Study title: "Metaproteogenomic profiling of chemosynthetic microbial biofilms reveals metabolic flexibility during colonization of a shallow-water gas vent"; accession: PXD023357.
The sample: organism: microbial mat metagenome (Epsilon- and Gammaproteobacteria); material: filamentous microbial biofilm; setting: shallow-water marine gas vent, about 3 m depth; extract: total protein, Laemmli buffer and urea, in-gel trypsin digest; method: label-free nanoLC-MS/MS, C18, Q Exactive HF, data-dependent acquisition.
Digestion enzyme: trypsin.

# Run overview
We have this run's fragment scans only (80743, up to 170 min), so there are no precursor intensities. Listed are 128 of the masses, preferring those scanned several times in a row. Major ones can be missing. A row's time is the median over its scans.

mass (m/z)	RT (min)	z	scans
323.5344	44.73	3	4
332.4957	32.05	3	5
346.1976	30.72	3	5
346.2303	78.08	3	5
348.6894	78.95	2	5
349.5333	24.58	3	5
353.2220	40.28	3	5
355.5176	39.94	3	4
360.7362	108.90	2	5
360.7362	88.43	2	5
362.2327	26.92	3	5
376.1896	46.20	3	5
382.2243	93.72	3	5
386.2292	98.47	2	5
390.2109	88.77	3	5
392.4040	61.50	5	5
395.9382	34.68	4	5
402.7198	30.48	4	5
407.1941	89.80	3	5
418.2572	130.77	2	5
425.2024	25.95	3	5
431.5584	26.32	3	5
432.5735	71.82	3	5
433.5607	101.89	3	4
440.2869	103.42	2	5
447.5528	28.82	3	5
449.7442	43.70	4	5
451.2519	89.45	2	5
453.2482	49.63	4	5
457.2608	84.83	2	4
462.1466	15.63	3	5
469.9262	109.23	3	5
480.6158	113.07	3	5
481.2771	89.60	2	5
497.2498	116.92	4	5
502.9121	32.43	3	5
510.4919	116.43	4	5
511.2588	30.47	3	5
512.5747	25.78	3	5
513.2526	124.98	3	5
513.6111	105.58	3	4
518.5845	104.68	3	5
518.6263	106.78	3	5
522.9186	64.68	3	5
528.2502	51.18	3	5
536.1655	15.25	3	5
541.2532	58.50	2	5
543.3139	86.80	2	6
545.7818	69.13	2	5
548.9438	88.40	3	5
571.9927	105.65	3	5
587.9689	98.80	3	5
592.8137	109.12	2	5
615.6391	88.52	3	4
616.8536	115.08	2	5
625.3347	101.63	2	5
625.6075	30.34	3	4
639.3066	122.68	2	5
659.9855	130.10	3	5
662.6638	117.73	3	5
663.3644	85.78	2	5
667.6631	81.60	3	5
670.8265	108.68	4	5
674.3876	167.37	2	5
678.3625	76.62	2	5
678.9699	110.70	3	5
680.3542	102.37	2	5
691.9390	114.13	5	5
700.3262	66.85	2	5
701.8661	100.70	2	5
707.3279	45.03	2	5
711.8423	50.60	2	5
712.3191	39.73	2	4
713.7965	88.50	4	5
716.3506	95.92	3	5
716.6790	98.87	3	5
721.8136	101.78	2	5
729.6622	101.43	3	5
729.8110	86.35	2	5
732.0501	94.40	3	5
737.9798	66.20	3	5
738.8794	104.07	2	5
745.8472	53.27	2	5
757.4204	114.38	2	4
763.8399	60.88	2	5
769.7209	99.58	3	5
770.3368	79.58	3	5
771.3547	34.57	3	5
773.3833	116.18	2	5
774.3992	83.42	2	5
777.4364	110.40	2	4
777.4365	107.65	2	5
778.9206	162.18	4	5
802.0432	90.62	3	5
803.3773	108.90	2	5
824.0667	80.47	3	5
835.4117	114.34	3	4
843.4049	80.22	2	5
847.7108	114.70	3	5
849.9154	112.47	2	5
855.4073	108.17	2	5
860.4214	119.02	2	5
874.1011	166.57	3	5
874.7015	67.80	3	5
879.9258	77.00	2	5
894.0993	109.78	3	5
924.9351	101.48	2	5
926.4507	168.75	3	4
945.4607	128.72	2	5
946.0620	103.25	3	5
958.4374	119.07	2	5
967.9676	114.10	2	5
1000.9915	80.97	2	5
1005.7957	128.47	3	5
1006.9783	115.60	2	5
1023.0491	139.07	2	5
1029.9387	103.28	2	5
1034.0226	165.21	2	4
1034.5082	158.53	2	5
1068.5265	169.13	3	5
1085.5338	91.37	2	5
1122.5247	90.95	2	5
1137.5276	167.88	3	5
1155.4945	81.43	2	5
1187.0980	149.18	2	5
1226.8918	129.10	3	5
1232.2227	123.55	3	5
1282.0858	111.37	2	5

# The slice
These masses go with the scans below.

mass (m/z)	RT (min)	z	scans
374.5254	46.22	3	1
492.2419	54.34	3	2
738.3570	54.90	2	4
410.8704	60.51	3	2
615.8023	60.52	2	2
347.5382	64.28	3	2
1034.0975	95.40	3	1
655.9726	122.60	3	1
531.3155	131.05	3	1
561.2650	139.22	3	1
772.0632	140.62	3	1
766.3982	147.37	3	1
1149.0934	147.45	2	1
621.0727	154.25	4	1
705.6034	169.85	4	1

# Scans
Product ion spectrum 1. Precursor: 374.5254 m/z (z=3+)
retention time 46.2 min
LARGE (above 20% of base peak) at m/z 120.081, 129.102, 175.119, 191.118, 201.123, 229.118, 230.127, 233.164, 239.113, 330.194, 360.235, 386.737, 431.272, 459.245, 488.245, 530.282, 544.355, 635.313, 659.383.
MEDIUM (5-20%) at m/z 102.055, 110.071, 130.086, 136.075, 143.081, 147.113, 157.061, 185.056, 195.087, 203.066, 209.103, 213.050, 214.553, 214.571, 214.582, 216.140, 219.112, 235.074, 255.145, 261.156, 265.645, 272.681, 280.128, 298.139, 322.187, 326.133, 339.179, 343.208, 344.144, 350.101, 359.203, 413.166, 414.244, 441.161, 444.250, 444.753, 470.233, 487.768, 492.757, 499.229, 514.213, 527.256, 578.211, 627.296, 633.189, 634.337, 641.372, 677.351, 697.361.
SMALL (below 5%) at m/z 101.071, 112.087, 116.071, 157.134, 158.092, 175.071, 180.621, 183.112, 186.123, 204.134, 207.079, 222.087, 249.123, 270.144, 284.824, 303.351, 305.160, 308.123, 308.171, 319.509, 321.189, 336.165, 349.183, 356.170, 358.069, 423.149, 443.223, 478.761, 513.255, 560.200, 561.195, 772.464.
Best match: M(ox)SDLN(deam)LAGKR
Match probability: 0.99
Alternative assignments: none
Fragment ions: y1 (175.119), y3 (360.235), y3^2 (180.621), y4 (431.272), y4^2 (216.140), y5 (544.355), y5^2 (272.681), y6 (659.383), y6^2 (330.194), y7 (772.464), y7^2 (386.737), y8^2 (444.250), y9^2 (487.768), b2 (235.074), b3 (350.101), b5 (578.211), y1-17 (158.092), y3-17 (343.208), y4-17 (414.244), y9-18^2 (478.761), b5-64 (514.213), b5-18 (560.200), b6-64 (627.296), a2 (207.079), internal-DLN(deam) (344.144), Imm-R-17 (112.087), y8^2 M+1 (444.753)

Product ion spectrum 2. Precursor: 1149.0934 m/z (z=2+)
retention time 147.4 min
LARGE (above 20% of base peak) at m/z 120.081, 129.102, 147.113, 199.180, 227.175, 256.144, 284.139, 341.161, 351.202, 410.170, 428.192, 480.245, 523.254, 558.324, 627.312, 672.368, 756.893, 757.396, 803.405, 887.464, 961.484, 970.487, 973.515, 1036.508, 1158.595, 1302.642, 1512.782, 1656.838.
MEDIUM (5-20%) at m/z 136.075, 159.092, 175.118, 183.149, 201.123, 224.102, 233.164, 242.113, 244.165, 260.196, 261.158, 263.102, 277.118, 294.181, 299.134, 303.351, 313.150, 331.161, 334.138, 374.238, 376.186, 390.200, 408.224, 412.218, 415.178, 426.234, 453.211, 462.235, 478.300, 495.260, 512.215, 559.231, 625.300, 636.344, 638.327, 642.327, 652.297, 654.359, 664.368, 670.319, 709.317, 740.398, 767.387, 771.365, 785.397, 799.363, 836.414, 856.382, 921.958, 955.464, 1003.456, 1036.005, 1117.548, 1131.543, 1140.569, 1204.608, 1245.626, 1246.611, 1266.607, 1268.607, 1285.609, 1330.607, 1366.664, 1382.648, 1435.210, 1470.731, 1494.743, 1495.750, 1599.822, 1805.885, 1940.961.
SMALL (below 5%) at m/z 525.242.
Best match: ILMPWGSPIGSGQGLMNPSNLK
Match probability: 0.99
Alternative assignments: none
Fragment ions: y1 (147.113), y2 (260.196), y3 (374.238), y5 (558.324), y6 (672.368), y7 (803.405), y9 (973.515), y11 (1158.595), y12 (1245.626), y13 (1302.642), y15 (1512.782), y15^2 (756.893), y16 (1599.822), y17 (1656.838), y18^2 (921.958), y19^2 (970.487), y20^2 (1036.005), b2 (227.175), b7 (785.397), y1-18 (129.102), y6-18 (654.359), y13-17 (1285.609), y15-17 (1495.750), y19-18^2 (961.484), b7-18 (767.387), a2 (199.180), precursor-17^2 (1140.569), internal-GSP-18 (224.102), internal-GSP (242.113), internal-NPS (299.134), internal-PWG (341.161), internal-PSNL (412.218), internal-MPW (415.178), internal-PWGS (428.192), internal-PWGSP (525.242), internal-PWGSPI (638.327), Imm-W (159.092), y15^2 M+1 (757.396), y20^2 M+1 (1036.508)

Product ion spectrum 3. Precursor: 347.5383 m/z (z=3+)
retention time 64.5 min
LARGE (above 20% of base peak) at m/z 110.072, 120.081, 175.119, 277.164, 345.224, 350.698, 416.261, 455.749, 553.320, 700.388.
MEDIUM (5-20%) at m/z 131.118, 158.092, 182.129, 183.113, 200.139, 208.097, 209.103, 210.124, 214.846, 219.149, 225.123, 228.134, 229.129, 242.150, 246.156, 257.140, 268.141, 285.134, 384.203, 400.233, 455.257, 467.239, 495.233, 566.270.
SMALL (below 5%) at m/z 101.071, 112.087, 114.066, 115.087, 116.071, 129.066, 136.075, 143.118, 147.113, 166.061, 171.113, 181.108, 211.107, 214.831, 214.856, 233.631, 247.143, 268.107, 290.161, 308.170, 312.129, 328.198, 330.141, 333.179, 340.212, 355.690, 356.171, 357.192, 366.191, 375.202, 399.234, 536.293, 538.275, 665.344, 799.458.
Best match: LQVFHAVAR
Match probability: 0.99
Alternative assignments: none
Fragment ions: y1 (175.119), y2 (246.156), y3 (345.224), y4 (416.261), y5 (553.320), y5^2 (277.164), y6 (700.388), y6^2 (350.698), y7 (799.458), y7^2 (400.233), b2 (242.150), y1-17 (158.092), y2-17 (229.129), y3-17 (328.198), y4-17 (399.234), y5-17 (536.293), y8-17^2 (455.749), b2-17 (225.123), internal-AV-28 (143.118), internal-AV (171.113), internal-HA-28 (181.108), internal-QV-28 (200.139), internal-HA (209.103), internal-VF-28 (219.149), internal-QV (228.134), internal-VF (247.143), internal-FH-28 (257.140), internal-FH (285.134), internal-HAV (308.170), internal-FHA (356.171), internal-QVF (375.202), internal-VFH (384.203), Imm-Q (101.071), Imm-H (110.072), Imm-R-17 (112.087), Imm-F (120.081)

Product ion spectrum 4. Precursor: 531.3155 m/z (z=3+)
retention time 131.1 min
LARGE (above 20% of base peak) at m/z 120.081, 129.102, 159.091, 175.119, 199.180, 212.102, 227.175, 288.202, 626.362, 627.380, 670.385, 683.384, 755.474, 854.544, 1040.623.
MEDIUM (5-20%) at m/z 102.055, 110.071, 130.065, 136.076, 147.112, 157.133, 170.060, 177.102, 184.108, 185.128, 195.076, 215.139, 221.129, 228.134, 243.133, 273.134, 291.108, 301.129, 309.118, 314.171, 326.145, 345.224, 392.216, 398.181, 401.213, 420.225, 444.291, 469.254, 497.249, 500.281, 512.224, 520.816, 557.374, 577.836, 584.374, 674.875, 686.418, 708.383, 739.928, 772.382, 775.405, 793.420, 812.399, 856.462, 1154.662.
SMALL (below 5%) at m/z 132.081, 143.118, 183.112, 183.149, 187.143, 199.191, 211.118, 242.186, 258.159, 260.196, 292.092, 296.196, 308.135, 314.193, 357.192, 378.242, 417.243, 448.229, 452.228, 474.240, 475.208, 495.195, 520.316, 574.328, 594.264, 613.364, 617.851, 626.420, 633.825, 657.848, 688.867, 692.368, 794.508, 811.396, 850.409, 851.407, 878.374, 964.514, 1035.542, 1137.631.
Best match: LLNPNWVKPLEIR
Match probability: 0.99
Alternative assignments: none
Fragment ions: y1 (175.119), y2 (288.202), y3 (417.243), y5 (627.380), y5^2 (314.193), y6 (755.474), y6^2 (378.242), y7 (854.544), y8 (1040.623), y8^2 (520.816), y9 (1154.662), y9^2 (577.836), y10^2 (626.362), y11^2 (683.384), y12^2 (739.928), b2 (227.175), y9-17 (1137.631), y10-17^2 (617.851), y11-17^2 (674.875), a2 (199.180), internal-NP-28 (184.108), internal-NP (212.102), internal-LE-28 (215.139), internal-LN (228.134), internal-LE (243.133), internal-NW-28 (273.134), internal-NW (301.129), internal-NPN (326.145), internal-PNW (398.181), internal-PNWV (497.249), internal-NPNW (512.224), Imm-E (102.055), Imm-W (159.091)

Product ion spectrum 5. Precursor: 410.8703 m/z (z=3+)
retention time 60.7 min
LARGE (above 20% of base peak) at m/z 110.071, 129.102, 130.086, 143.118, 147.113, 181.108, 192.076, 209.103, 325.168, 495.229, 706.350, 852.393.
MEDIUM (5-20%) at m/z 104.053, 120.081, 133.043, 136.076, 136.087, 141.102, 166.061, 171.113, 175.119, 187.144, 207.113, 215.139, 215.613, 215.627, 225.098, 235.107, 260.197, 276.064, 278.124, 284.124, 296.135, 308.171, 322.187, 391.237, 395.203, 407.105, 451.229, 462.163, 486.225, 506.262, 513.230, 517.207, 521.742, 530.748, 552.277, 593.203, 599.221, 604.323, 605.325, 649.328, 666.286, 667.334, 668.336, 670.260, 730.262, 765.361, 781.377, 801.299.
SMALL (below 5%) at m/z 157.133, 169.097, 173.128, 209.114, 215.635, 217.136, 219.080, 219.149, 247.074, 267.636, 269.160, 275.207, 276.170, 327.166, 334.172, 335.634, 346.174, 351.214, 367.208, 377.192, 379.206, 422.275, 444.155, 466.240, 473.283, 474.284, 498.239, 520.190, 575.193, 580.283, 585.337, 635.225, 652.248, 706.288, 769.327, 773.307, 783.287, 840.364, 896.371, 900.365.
Best match: AVAHSVC(cam)DMIK
Match probability: 0.99
Alternative assignments: none
Fragment ions: y1 (147.113), y2 (260.197), y3 (391.237), y4 (506.262), y6 (765.361), y7 (852.393), y8^2 (495.229), y9^2 (530.748), y10^2 (580.283), b2 (171.113), b4 (379.206), b5 (466.240), b8 (840.364), y1-18 (129.102), y1-17 (130.086), y8-18^2 (486.225), y9-18^2 (521.742), a2 (143.118), a4 (351.214), internal-AH-28 (181.108), internal-AH (209.103), internal-DM-28 (219.080), internal-HS (225.098), internal-DM (247.074), internal-C(cam)D (276.064), internal-AHS-18 (278.124), internal-AHS (296.135), internal-VAH (308.171), internal-VAHS (395.203), internal-C(cam)DM (407.105), internal-SVC(cam)D (462.163), internal-C(cam)DMI (520.190), Imm-M (104.053), Imm-H (110.071), Imm-C(cam) (133.043)

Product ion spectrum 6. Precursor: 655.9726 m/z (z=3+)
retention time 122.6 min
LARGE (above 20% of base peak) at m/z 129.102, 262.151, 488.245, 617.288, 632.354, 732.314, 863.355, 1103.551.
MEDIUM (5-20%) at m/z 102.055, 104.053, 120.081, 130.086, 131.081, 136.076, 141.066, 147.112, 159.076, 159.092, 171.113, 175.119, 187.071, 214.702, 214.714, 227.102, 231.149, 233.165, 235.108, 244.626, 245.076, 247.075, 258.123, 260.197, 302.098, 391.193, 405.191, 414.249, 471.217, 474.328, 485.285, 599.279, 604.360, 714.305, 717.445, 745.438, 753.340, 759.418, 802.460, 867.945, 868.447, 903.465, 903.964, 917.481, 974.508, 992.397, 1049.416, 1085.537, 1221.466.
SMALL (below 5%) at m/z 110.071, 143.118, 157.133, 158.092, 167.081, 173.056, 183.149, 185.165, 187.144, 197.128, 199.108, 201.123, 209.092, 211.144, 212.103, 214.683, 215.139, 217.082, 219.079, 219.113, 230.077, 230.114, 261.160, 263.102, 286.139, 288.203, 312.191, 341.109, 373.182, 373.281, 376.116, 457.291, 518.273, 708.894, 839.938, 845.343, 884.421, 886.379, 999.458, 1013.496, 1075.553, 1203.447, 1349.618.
Best match: KVWAFLGDGEMDEPESR
Match probability: 0.99
Alternative assignments: none
Fragment ions: y1 (175.119), y2 (262.151), y3 (391.193), y4 (488.245), y4^2 (244.626), y5 (617.288), y6 (732.314), y7 (863.355), y8 (992.397), y9 (1049.416), y11 (1221.466), b3 (414.249), b4 (485.285), b5 (632.354), b6 (745.438), b7 (802.460), b8 (917.481), b9 (974.508), b10 (1103.551), b12 (1349.618), y1-17 (158.092), y3-18 (373.182), y4-17 (471.217), y5-18 (599.279), y6-18 (714.305), y7-18 (845.343), y11-18 (1203.447), b2-17 (211.144), b10-18 (1085.537), a4 (457.291), a5 (604.360), a6 (717.445), a10 (1075.553), internal-LG-28 (143.118), internal-GE-28 (159.076), internal-LG (171.113), internal-GD (173.056), internal-GE (187.071), internal-EP-28 (199.108), internal-EP-18 (209.092), internal-ES (217.082), internal-MD-28 (219.079), internal-AF (219.113), internal-EP (227.102), internal-GDG (230.077), internal-FL-28 (233.165), internal-DE (245.076), internal-MD (247.075), internal-WA (258.123), internal-FL (261.160), internal-LGD (286.139), internal-DGE (302.098), internal-EMD (376.116), internal-WAF (405.191), internal-WAFL (518.273), Imm-E (102.055), Imm-M (104.053), Imm-F (120.081), Imm-W (159.092)

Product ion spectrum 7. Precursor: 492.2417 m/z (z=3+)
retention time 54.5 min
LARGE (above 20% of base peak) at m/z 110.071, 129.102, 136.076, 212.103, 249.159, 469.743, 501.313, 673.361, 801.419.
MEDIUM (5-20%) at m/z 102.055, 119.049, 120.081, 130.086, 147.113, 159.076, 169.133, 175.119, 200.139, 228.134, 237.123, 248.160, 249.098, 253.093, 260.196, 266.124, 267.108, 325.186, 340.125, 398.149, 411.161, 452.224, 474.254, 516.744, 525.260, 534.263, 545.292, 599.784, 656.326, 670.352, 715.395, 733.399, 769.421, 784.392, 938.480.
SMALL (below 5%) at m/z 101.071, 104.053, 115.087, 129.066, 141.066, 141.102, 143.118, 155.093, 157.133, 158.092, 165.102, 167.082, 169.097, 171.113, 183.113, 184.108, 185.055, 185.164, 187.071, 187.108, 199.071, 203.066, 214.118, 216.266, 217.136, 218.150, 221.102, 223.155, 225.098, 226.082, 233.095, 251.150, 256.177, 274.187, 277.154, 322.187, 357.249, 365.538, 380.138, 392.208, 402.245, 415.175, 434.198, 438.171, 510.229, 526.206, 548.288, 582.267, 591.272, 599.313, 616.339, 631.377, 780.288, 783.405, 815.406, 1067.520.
Best match: YIMEHQGDVQVR
Match probability: 0.99
Alternative assignments: none
Fragment ions: y1 (175.119), y2 (274.187), y3 (402.245), y4 (501.313), y5 (616.339), y6 (673.361), y7 (801.419), y8 (938.480), y8^2 (469.743), y9 (1067.520), y9^2 (534.263), y10^2 (599.784), y11^2 (656.326), b2 (277.154), y1-17 (158.092), y2-18 (256.177), y5-17 (599.313), y7-18 (783.405), y7-17 (784.392), y7-18^2 (392.208), y9-18^2 (525.260), y10-17^2 (591.272), a2 (249.159), internal-VQ-28 (200.139), internal-VQ (228.134), internal-EH-18 (249.098), internal-HQ (266.124), internal-EH (267.108), internal-MEH-18 (380.138), internal-MEH (398.149), internal-HQGD (438.171), internal-MEHQ (526.206), Imm-Q (101.071), Imm-E (102.055), Imm-M (104.053), Imm-H (110.071), Imm-Y (136.076)

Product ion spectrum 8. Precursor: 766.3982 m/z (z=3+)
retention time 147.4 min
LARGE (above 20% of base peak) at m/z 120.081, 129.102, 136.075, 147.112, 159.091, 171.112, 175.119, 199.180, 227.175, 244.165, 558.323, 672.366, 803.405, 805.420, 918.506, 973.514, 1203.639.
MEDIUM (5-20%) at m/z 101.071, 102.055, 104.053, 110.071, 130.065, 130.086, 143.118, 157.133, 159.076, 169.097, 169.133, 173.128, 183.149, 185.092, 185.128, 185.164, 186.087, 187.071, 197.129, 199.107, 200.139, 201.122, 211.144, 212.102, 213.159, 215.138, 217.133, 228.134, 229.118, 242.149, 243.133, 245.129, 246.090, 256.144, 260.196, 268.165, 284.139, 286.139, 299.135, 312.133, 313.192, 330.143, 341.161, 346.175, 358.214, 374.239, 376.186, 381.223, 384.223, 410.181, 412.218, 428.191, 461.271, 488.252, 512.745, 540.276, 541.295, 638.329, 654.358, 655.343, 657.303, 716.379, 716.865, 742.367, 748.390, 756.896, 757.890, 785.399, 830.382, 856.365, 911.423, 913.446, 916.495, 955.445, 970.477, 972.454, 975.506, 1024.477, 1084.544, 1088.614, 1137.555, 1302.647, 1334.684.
The same neutral mass as scan 2, at another charge and at about the same time. The peaks in common include that scan's y3, y5, y6, y7, y9, y13, y15^2 and y19^2.
Best match: ILMPWGSPIGSGQGLMNPSNLK
Match probability: 0.99
Alternative assignments: none
Fragment ions: y1 (147.112), y2 (260.196), y3 (374.239), y4 (461.271), y5 (558.323), y6 (672.366), y7 (803.405), y8 (916.495), y9 (973.514), y13 (1302.647), y15^2 (756.896), y19^2 (970.477), b2 (227.175), b3 (358.214), b7 (785.399), y1-18 (129.102), y1-17 (130.086), y5-17 (541.295), y6-18 (654.358), y6-17 (655.343), y10-17 (1084.544), y18-17^2 (913.446), a2 (199.180), internal-IG-28 (143.118), internal-IG (171.112), internal-PI-28 (183.149), internal-SP (185.092), internal-GQ (186.087), internal-NL-28 (200.139), internal-PI (211.144), internal-NP (212.102), internal-NL (228.134), internal-LM (245.129), internal-MN (246.090), internal-PW-28 (256.144), internal-PIG (268.165), internal-PW (284.139), internal-NPS (299.135), internal-PWG (341.161), internal-PSNL (412.218), internal-PWGS (428.191), internal-PIGSGQ (540.276), internal-PWGSPI (638.329), Imm-Q (101.071), Imm-M (104.053), Imm-W (159.091)

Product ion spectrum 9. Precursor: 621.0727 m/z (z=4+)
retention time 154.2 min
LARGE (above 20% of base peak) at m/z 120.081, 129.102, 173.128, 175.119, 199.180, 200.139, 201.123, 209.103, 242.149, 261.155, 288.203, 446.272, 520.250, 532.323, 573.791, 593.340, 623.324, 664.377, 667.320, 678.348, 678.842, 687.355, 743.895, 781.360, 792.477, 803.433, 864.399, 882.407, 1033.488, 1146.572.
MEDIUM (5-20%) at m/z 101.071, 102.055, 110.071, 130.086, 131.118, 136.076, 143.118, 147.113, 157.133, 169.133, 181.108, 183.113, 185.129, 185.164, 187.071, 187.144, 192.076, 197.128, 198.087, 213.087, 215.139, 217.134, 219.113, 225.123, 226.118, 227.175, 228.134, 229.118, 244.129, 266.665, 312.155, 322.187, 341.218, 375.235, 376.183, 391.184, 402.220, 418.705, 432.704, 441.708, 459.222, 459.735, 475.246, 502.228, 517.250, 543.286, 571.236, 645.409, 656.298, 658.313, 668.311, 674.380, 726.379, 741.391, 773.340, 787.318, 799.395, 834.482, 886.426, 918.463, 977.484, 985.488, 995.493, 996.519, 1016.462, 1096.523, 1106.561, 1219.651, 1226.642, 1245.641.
Best match: AHPDVFNTLLQVLDDGRLTDNK
Match probability: 0.99
Alternative assignments: none
Fragment ions: y1 (147.113), y2 (261.155), y3 (376.183), y7 (803.433), y7^2 (402.220), y8 (918.463), y8^2 (459.735), y9 (1033.488), y9^2 (517.250), y10 (1146.572), y10^2 (573.791), y11 (1245.641), y11^2 (623.324), y12^2 (687.355), y13^2 (743.895), b2 (209.103), b5 (520.250), b6 (667.320), b7 (781.360), b7^2 (391.184), b8 (882.407), b8^2 (441.708), b9 (995.493), y1-18 (129.102), y1-17 (130.086), y2-17 (244.129), y4-18 (459.222), y9-17 (1016.462), y12-18^2 (678.348), y12-17^2 (678.842), b8-18 (864.399), b8-18^2 (432.704), b9-18 (977.484), a2 (181.108), internal-TL-28 (187.144), internal-TL-18 (197.128), internal-LL-28 (199.180), internal-QV-28 (200.139), internal-LD-28 (201.123), internal-PD (213.087), internal-TL (215.139), internal-LL (227.175), internal-QV (228.134), internal-LD (229.118), internal-LQ (242.149), internal-PDV (312.155), internal-LQV (341.218), Imm-Q (101.071), Imm-H (110.071), Imm-F (120.081)

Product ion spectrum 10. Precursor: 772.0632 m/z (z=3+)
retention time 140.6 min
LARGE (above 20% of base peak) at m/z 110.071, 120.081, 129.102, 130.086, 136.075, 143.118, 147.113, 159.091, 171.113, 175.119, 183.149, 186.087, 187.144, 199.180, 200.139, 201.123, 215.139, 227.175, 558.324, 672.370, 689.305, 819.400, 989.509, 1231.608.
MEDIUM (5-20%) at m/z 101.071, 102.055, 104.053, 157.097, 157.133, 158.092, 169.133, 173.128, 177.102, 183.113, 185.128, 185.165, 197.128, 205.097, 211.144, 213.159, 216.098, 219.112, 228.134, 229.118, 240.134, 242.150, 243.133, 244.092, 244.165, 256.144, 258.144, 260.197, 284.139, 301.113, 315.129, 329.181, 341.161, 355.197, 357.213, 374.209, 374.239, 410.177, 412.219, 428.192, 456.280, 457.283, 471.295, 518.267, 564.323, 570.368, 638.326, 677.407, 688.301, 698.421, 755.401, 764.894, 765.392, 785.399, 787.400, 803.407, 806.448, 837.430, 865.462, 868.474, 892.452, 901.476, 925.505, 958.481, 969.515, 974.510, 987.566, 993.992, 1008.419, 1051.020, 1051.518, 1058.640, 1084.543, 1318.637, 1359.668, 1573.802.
Best match: ILMPWGSPIGSGQGLM(ox)NPSNLK with an M+1 precursor
Match probability: 0.90
Alternative assignments: none
Fragment ions: y1 (147.113), y2 (260.197), y3 (374.239), y5 (558.324), y6 (672.370), y7 (819.400), y9 (989.509), y13 (1318.637), y15^2 (764.894), b2 (227.175), b7 (785.399), y1-18 (129.102), y1-17 (130.086), y3-17 (357.213), y7-64 (755.401), y9-64 (925.505), a2 (199.180), internal-IGS-18 (240.134), internal-IGS (258.144), internal-PWG (341.161), internal-GSPI (355.197), internal-PSNL (412.219), internal-PWGS (428.192), internal-PWGSPI (638.326), Imm-Q (101.071), Imm-M (104.053), Imm-W (159.091), y15^2 M+1 (765.392)

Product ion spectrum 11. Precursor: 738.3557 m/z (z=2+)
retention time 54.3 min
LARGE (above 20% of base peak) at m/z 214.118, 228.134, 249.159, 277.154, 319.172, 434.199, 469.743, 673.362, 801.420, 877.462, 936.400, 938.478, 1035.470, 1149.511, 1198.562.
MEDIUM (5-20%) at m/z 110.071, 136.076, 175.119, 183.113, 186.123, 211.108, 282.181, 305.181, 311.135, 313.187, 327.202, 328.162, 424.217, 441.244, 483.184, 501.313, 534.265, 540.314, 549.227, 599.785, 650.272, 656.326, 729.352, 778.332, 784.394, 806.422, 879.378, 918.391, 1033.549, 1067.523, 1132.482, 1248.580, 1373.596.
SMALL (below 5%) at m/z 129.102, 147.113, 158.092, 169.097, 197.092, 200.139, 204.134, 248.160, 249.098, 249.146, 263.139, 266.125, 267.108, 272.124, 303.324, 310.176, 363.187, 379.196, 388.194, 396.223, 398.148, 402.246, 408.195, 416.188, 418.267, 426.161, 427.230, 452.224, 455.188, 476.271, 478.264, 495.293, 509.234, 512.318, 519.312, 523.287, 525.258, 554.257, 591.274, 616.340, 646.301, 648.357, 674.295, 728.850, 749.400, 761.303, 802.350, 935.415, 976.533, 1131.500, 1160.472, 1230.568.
Best match: YIMEHQGDVQVR with an M+1 precursor
Match probability: 0.90
Alternative assignments: none
Fragment ions: y1 (175.119), y3 (402.246), y4 (501.313), y5 (616.340), y6 (673.362), y7 (801.420), y8 (938.478), y8^2 (469.743), y9 (1067.523), y9^2 (534.265), y10 (1198.562), y10^2 (599.785), y11^2 (656.326), b2 (277.154), b3 (408.195), b5 (674.295), b6 (802.350), y1-17 (158.092), y7-17 (784.394), y9-18^2 (525.258), y10-17^2 (591.274), a2 (249.159), a5 (646.301), precursor-18^2 (728.850), precursor-17^2 (729.352), internal-GDV (272.124), internal-VQV (327.202), internal-MEH (398.148), Imm-H (110.071), Imm-Y (136.076)

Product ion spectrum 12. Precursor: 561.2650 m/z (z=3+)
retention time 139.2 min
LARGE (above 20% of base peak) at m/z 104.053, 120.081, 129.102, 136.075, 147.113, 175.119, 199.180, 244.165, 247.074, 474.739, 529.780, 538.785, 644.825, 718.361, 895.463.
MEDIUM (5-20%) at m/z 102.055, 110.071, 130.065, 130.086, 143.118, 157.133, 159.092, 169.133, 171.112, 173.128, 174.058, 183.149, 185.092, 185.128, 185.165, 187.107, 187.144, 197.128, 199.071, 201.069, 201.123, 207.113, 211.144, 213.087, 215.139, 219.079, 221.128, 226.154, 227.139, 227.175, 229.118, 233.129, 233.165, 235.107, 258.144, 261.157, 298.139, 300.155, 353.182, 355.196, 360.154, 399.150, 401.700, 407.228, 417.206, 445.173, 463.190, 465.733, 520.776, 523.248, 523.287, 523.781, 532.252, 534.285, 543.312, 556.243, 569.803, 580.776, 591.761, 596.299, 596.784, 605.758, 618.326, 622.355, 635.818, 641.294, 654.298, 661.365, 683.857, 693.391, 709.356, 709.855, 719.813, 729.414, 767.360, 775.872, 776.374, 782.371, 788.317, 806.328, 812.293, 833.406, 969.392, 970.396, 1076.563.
Best match: no confident match

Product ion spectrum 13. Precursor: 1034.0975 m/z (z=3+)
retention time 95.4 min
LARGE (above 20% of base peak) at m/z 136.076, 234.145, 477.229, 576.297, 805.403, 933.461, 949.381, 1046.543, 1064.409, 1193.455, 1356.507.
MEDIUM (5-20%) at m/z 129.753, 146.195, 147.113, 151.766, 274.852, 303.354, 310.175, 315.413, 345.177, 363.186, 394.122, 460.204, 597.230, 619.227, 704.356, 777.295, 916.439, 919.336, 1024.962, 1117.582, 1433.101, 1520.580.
Best match: none found

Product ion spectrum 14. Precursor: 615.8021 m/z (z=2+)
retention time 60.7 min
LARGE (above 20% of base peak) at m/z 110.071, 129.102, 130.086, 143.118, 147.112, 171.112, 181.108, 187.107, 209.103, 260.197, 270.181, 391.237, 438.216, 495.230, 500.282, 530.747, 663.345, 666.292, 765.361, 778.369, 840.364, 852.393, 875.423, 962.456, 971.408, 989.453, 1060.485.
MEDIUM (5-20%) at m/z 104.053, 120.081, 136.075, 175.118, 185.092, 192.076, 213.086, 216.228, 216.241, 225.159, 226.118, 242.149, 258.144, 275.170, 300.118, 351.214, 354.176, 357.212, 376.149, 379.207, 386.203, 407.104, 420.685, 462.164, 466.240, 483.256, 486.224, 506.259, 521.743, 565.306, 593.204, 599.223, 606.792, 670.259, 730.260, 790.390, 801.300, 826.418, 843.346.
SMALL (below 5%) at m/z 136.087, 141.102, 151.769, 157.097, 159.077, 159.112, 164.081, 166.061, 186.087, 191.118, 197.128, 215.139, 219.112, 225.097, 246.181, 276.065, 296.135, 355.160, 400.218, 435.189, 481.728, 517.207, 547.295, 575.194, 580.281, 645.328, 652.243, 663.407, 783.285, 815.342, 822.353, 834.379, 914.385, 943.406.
Same neutral mass as scan 5, at another charge and at about the same time. Recurring here: scan 5's y2, y3, y4, y6, y7, y8^2, y9^2 and y10^2.
Best match: AVAHSVC(cam)DMIK
Match probability: 0.99
Alternative assignments: none
Fragment ions: y1 (147.112), y2 (260.197), y3 (391.237), y4 (506.259), y5 (666.292), y6 (765.361), y7 (852.393), y8 (989.453), y8^2 (495.230), y9 (1060.485), y9^2 (530.747), y10^2 (580.281), b2 (171.112), b3 (242.149), b4 (379.207), b5 (466.240), b6 (565.306), b8 (840.364), b8^2 (420.685), b9 (971.408), y1-18 (129.102), y1-17 (130.086), y7-18 (834.379), y8-18^2 (486.224), y9-18^2 (521.743), b6-18 (547.295), b8-18 (822.353), a2 (143.118), a4 (351.214), a9 (943.406), precursor-18^2 (606.792), internal-SV-28 (159.112), internal-AH-28 (181.108), internal-SV (187.107), internal-AH (209.103), internal-HS (225.097), internal-C(cam)D (276.065), internal-AHS (296.135), internal-C(cam)DM (407.104), internal-SVC(cam)D (462.164), Imm-M (104.053), Imm-H (110.071)

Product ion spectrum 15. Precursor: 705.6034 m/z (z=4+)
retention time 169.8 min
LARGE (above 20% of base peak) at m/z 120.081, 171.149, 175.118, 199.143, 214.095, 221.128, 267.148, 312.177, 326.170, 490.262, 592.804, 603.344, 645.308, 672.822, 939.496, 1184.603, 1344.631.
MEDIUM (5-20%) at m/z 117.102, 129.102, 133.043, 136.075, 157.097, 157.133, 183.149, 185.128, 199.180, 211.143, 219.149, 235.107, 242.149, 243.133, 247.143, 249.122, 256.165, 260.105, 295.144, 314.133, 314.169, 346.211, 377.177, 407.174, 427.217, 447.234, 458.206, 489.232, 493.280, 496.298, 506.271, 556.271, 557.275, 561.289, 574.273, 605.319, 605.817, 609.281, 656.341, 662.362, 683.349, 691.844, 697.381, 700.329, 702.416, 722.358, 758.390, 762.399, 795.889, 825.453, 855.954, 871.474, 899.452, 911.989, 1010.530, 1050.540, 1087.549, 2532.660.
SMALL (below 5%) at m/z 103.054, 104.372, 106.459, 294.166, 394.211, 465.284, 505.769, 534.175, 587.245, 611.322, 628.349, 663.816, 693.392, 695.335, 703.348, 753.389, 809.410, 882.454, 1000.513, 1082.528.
Best match: VVFFYPLDFTFVC(cam)PSEILAFDHR
Match probability: 0.99
Alternative assignments: none
Fragment ions: y1 (175.118), y2 (312.177), y4 (574.273), y5 (645.308), y6 (758.390), y7 (871.474), y8 (1000.513), y9 (1087.549), y10 (1184.603), y10^2 (592.804), y11 (1344.631), y11^2 (672.822), y12^2 (722.358), y13^2 (795.889), y18^2 (1082.528), b2 (199.143), b3 (346.211), b4 (493.280), b5 (656.341), b6 (753.389), y2-18 (294.166), y11-18^2 (663.816), a2 (171.149), a4 (465.284), a5 (628.349), internal-LA-28 (157.133), internal-PL-28 (183.149), internal-LA (185.128), internal-PL (211.143), internal-VF-28 (219.149), internal-FT-28 (221.128), internal-EI (243.133), internal-VF (247.143), internal-FT (249.122), internal-VC(cam) (260.105), internal-FF-28 (267.148), internal-FF (295.144), internal-PSE (314.133), internal-PLD (326.170), internal-VFF (394.211), internal-FVC(cam) (407.174), internal-PSEI (427.217), internal-FFY (458.206), internal-YPLD (489.232), internal-VFFY (557.275), Imm-F (120.081), Imm-C(cam) (133.043), Imm-Y (136.075)

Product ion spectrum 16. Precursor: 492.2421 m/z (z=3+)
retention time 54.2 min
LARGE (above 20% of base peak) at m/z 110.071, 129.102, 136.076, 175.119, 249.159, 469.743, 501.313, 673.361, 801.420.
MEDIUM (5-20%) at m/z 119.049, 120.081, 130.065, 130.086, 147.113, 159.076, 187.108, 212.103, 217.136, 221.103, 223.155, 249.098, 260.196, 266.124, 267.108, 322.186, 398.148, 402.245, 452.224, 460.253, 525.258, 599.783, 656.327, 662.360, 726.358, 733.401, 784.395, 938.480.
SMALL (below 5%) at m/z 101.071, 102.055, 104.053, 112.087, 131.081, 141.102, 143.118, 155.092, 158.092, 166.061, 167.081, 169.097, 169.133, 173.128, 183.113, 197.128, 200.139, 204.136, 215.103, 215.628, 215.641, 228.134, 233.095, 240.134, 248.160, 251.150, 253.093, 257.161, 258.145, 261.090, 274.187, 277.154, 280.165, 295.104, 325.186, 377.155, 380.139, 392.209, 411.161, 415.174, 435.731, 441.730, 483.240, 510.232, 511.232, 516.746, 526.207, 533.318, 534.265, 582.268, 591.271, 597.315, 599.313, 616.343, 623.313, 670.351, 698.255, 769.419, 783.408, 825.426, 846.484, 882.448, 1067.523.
Same precursor as scan 7 and at about the same time. Shared peaks include scan 7's y6, y7, y8, y8^2, y9, y9^2, y10^2 and y11^2.
Best match: YIMEHQGDVQVR
Match probability: 0.99
Alternative assignments: none
Fragment ions: y1 (175.119), y2 (274.187), y3 (402.245), y4 (501.313), y5 (616.343), y6 (673.361), y7 (801.420), y8 (938.480), y8^2 (469.743), y9 (1067.523), y9^2 (534.265), y10^2 (599.783), y11^2 (656.327), b2 (277.154), y1-17 (158.092), y2-17 (257.161), y5-17 (599.313), y7-18 (783.408), y7-17 (784.395), y7-18^2 (392.209), y9-18^2 (525.258), y10-17^2 (591.271), a2 (249.159), internal-DV-28 (187.108), internal-VQ-28 (200.139), internal-DV (215.103), internal-VQ (228.134), internal-ME-28 (233.095), internal-EH-18 (249.098), internal-ME (261.090), internal-HQ (266.124), internal-EH (267.108), internal-MEH-18 (380.139), internal-MEH (398.148), internal-IMEH (511.232), internal-MEHQ (526.207), Imm-Q (101.071), Imm-E (102.055), Imm-M (104.053), Imm-H (110.071), Imm-R-17 (112.087), Imm-Y (136.076)

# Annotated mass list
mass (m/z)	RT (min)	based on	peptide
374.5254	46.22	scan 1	M(ox)SDLN(deam)LAGKR
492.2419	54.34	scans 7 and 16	YIMEHQGDVQVR
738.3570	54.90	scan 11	YIMEHQGDVQVR with an M+1 precursor
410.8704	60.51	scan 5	AVAHSVC(cam)DMIK
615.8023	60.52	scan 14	AVAHSVC(cam)DMIK
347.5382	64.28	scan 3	LQVFHAVAR
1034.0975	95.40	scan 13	unassigned
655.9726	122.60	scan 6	KVWAFLGDGEMDEPESR
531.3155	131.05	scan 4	LLNPNWVKPLEIR
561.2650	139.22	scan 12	unassigned
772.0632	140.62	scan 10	ILMPWGSPIGSGQGLM(ox)NPSNLK with an M+1 precursor
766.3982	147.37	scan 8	ILMPWGSPIGSGQGLMNPSNLK
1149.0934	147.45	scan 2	ILMPWGSPIGSGQGLMNPSNLK
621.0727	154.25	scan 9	AHPDVFNTLLQVLDDGRLTDNK
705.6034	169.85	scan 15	VVFFYPLDFTFVC(cam)PSEILAFDHR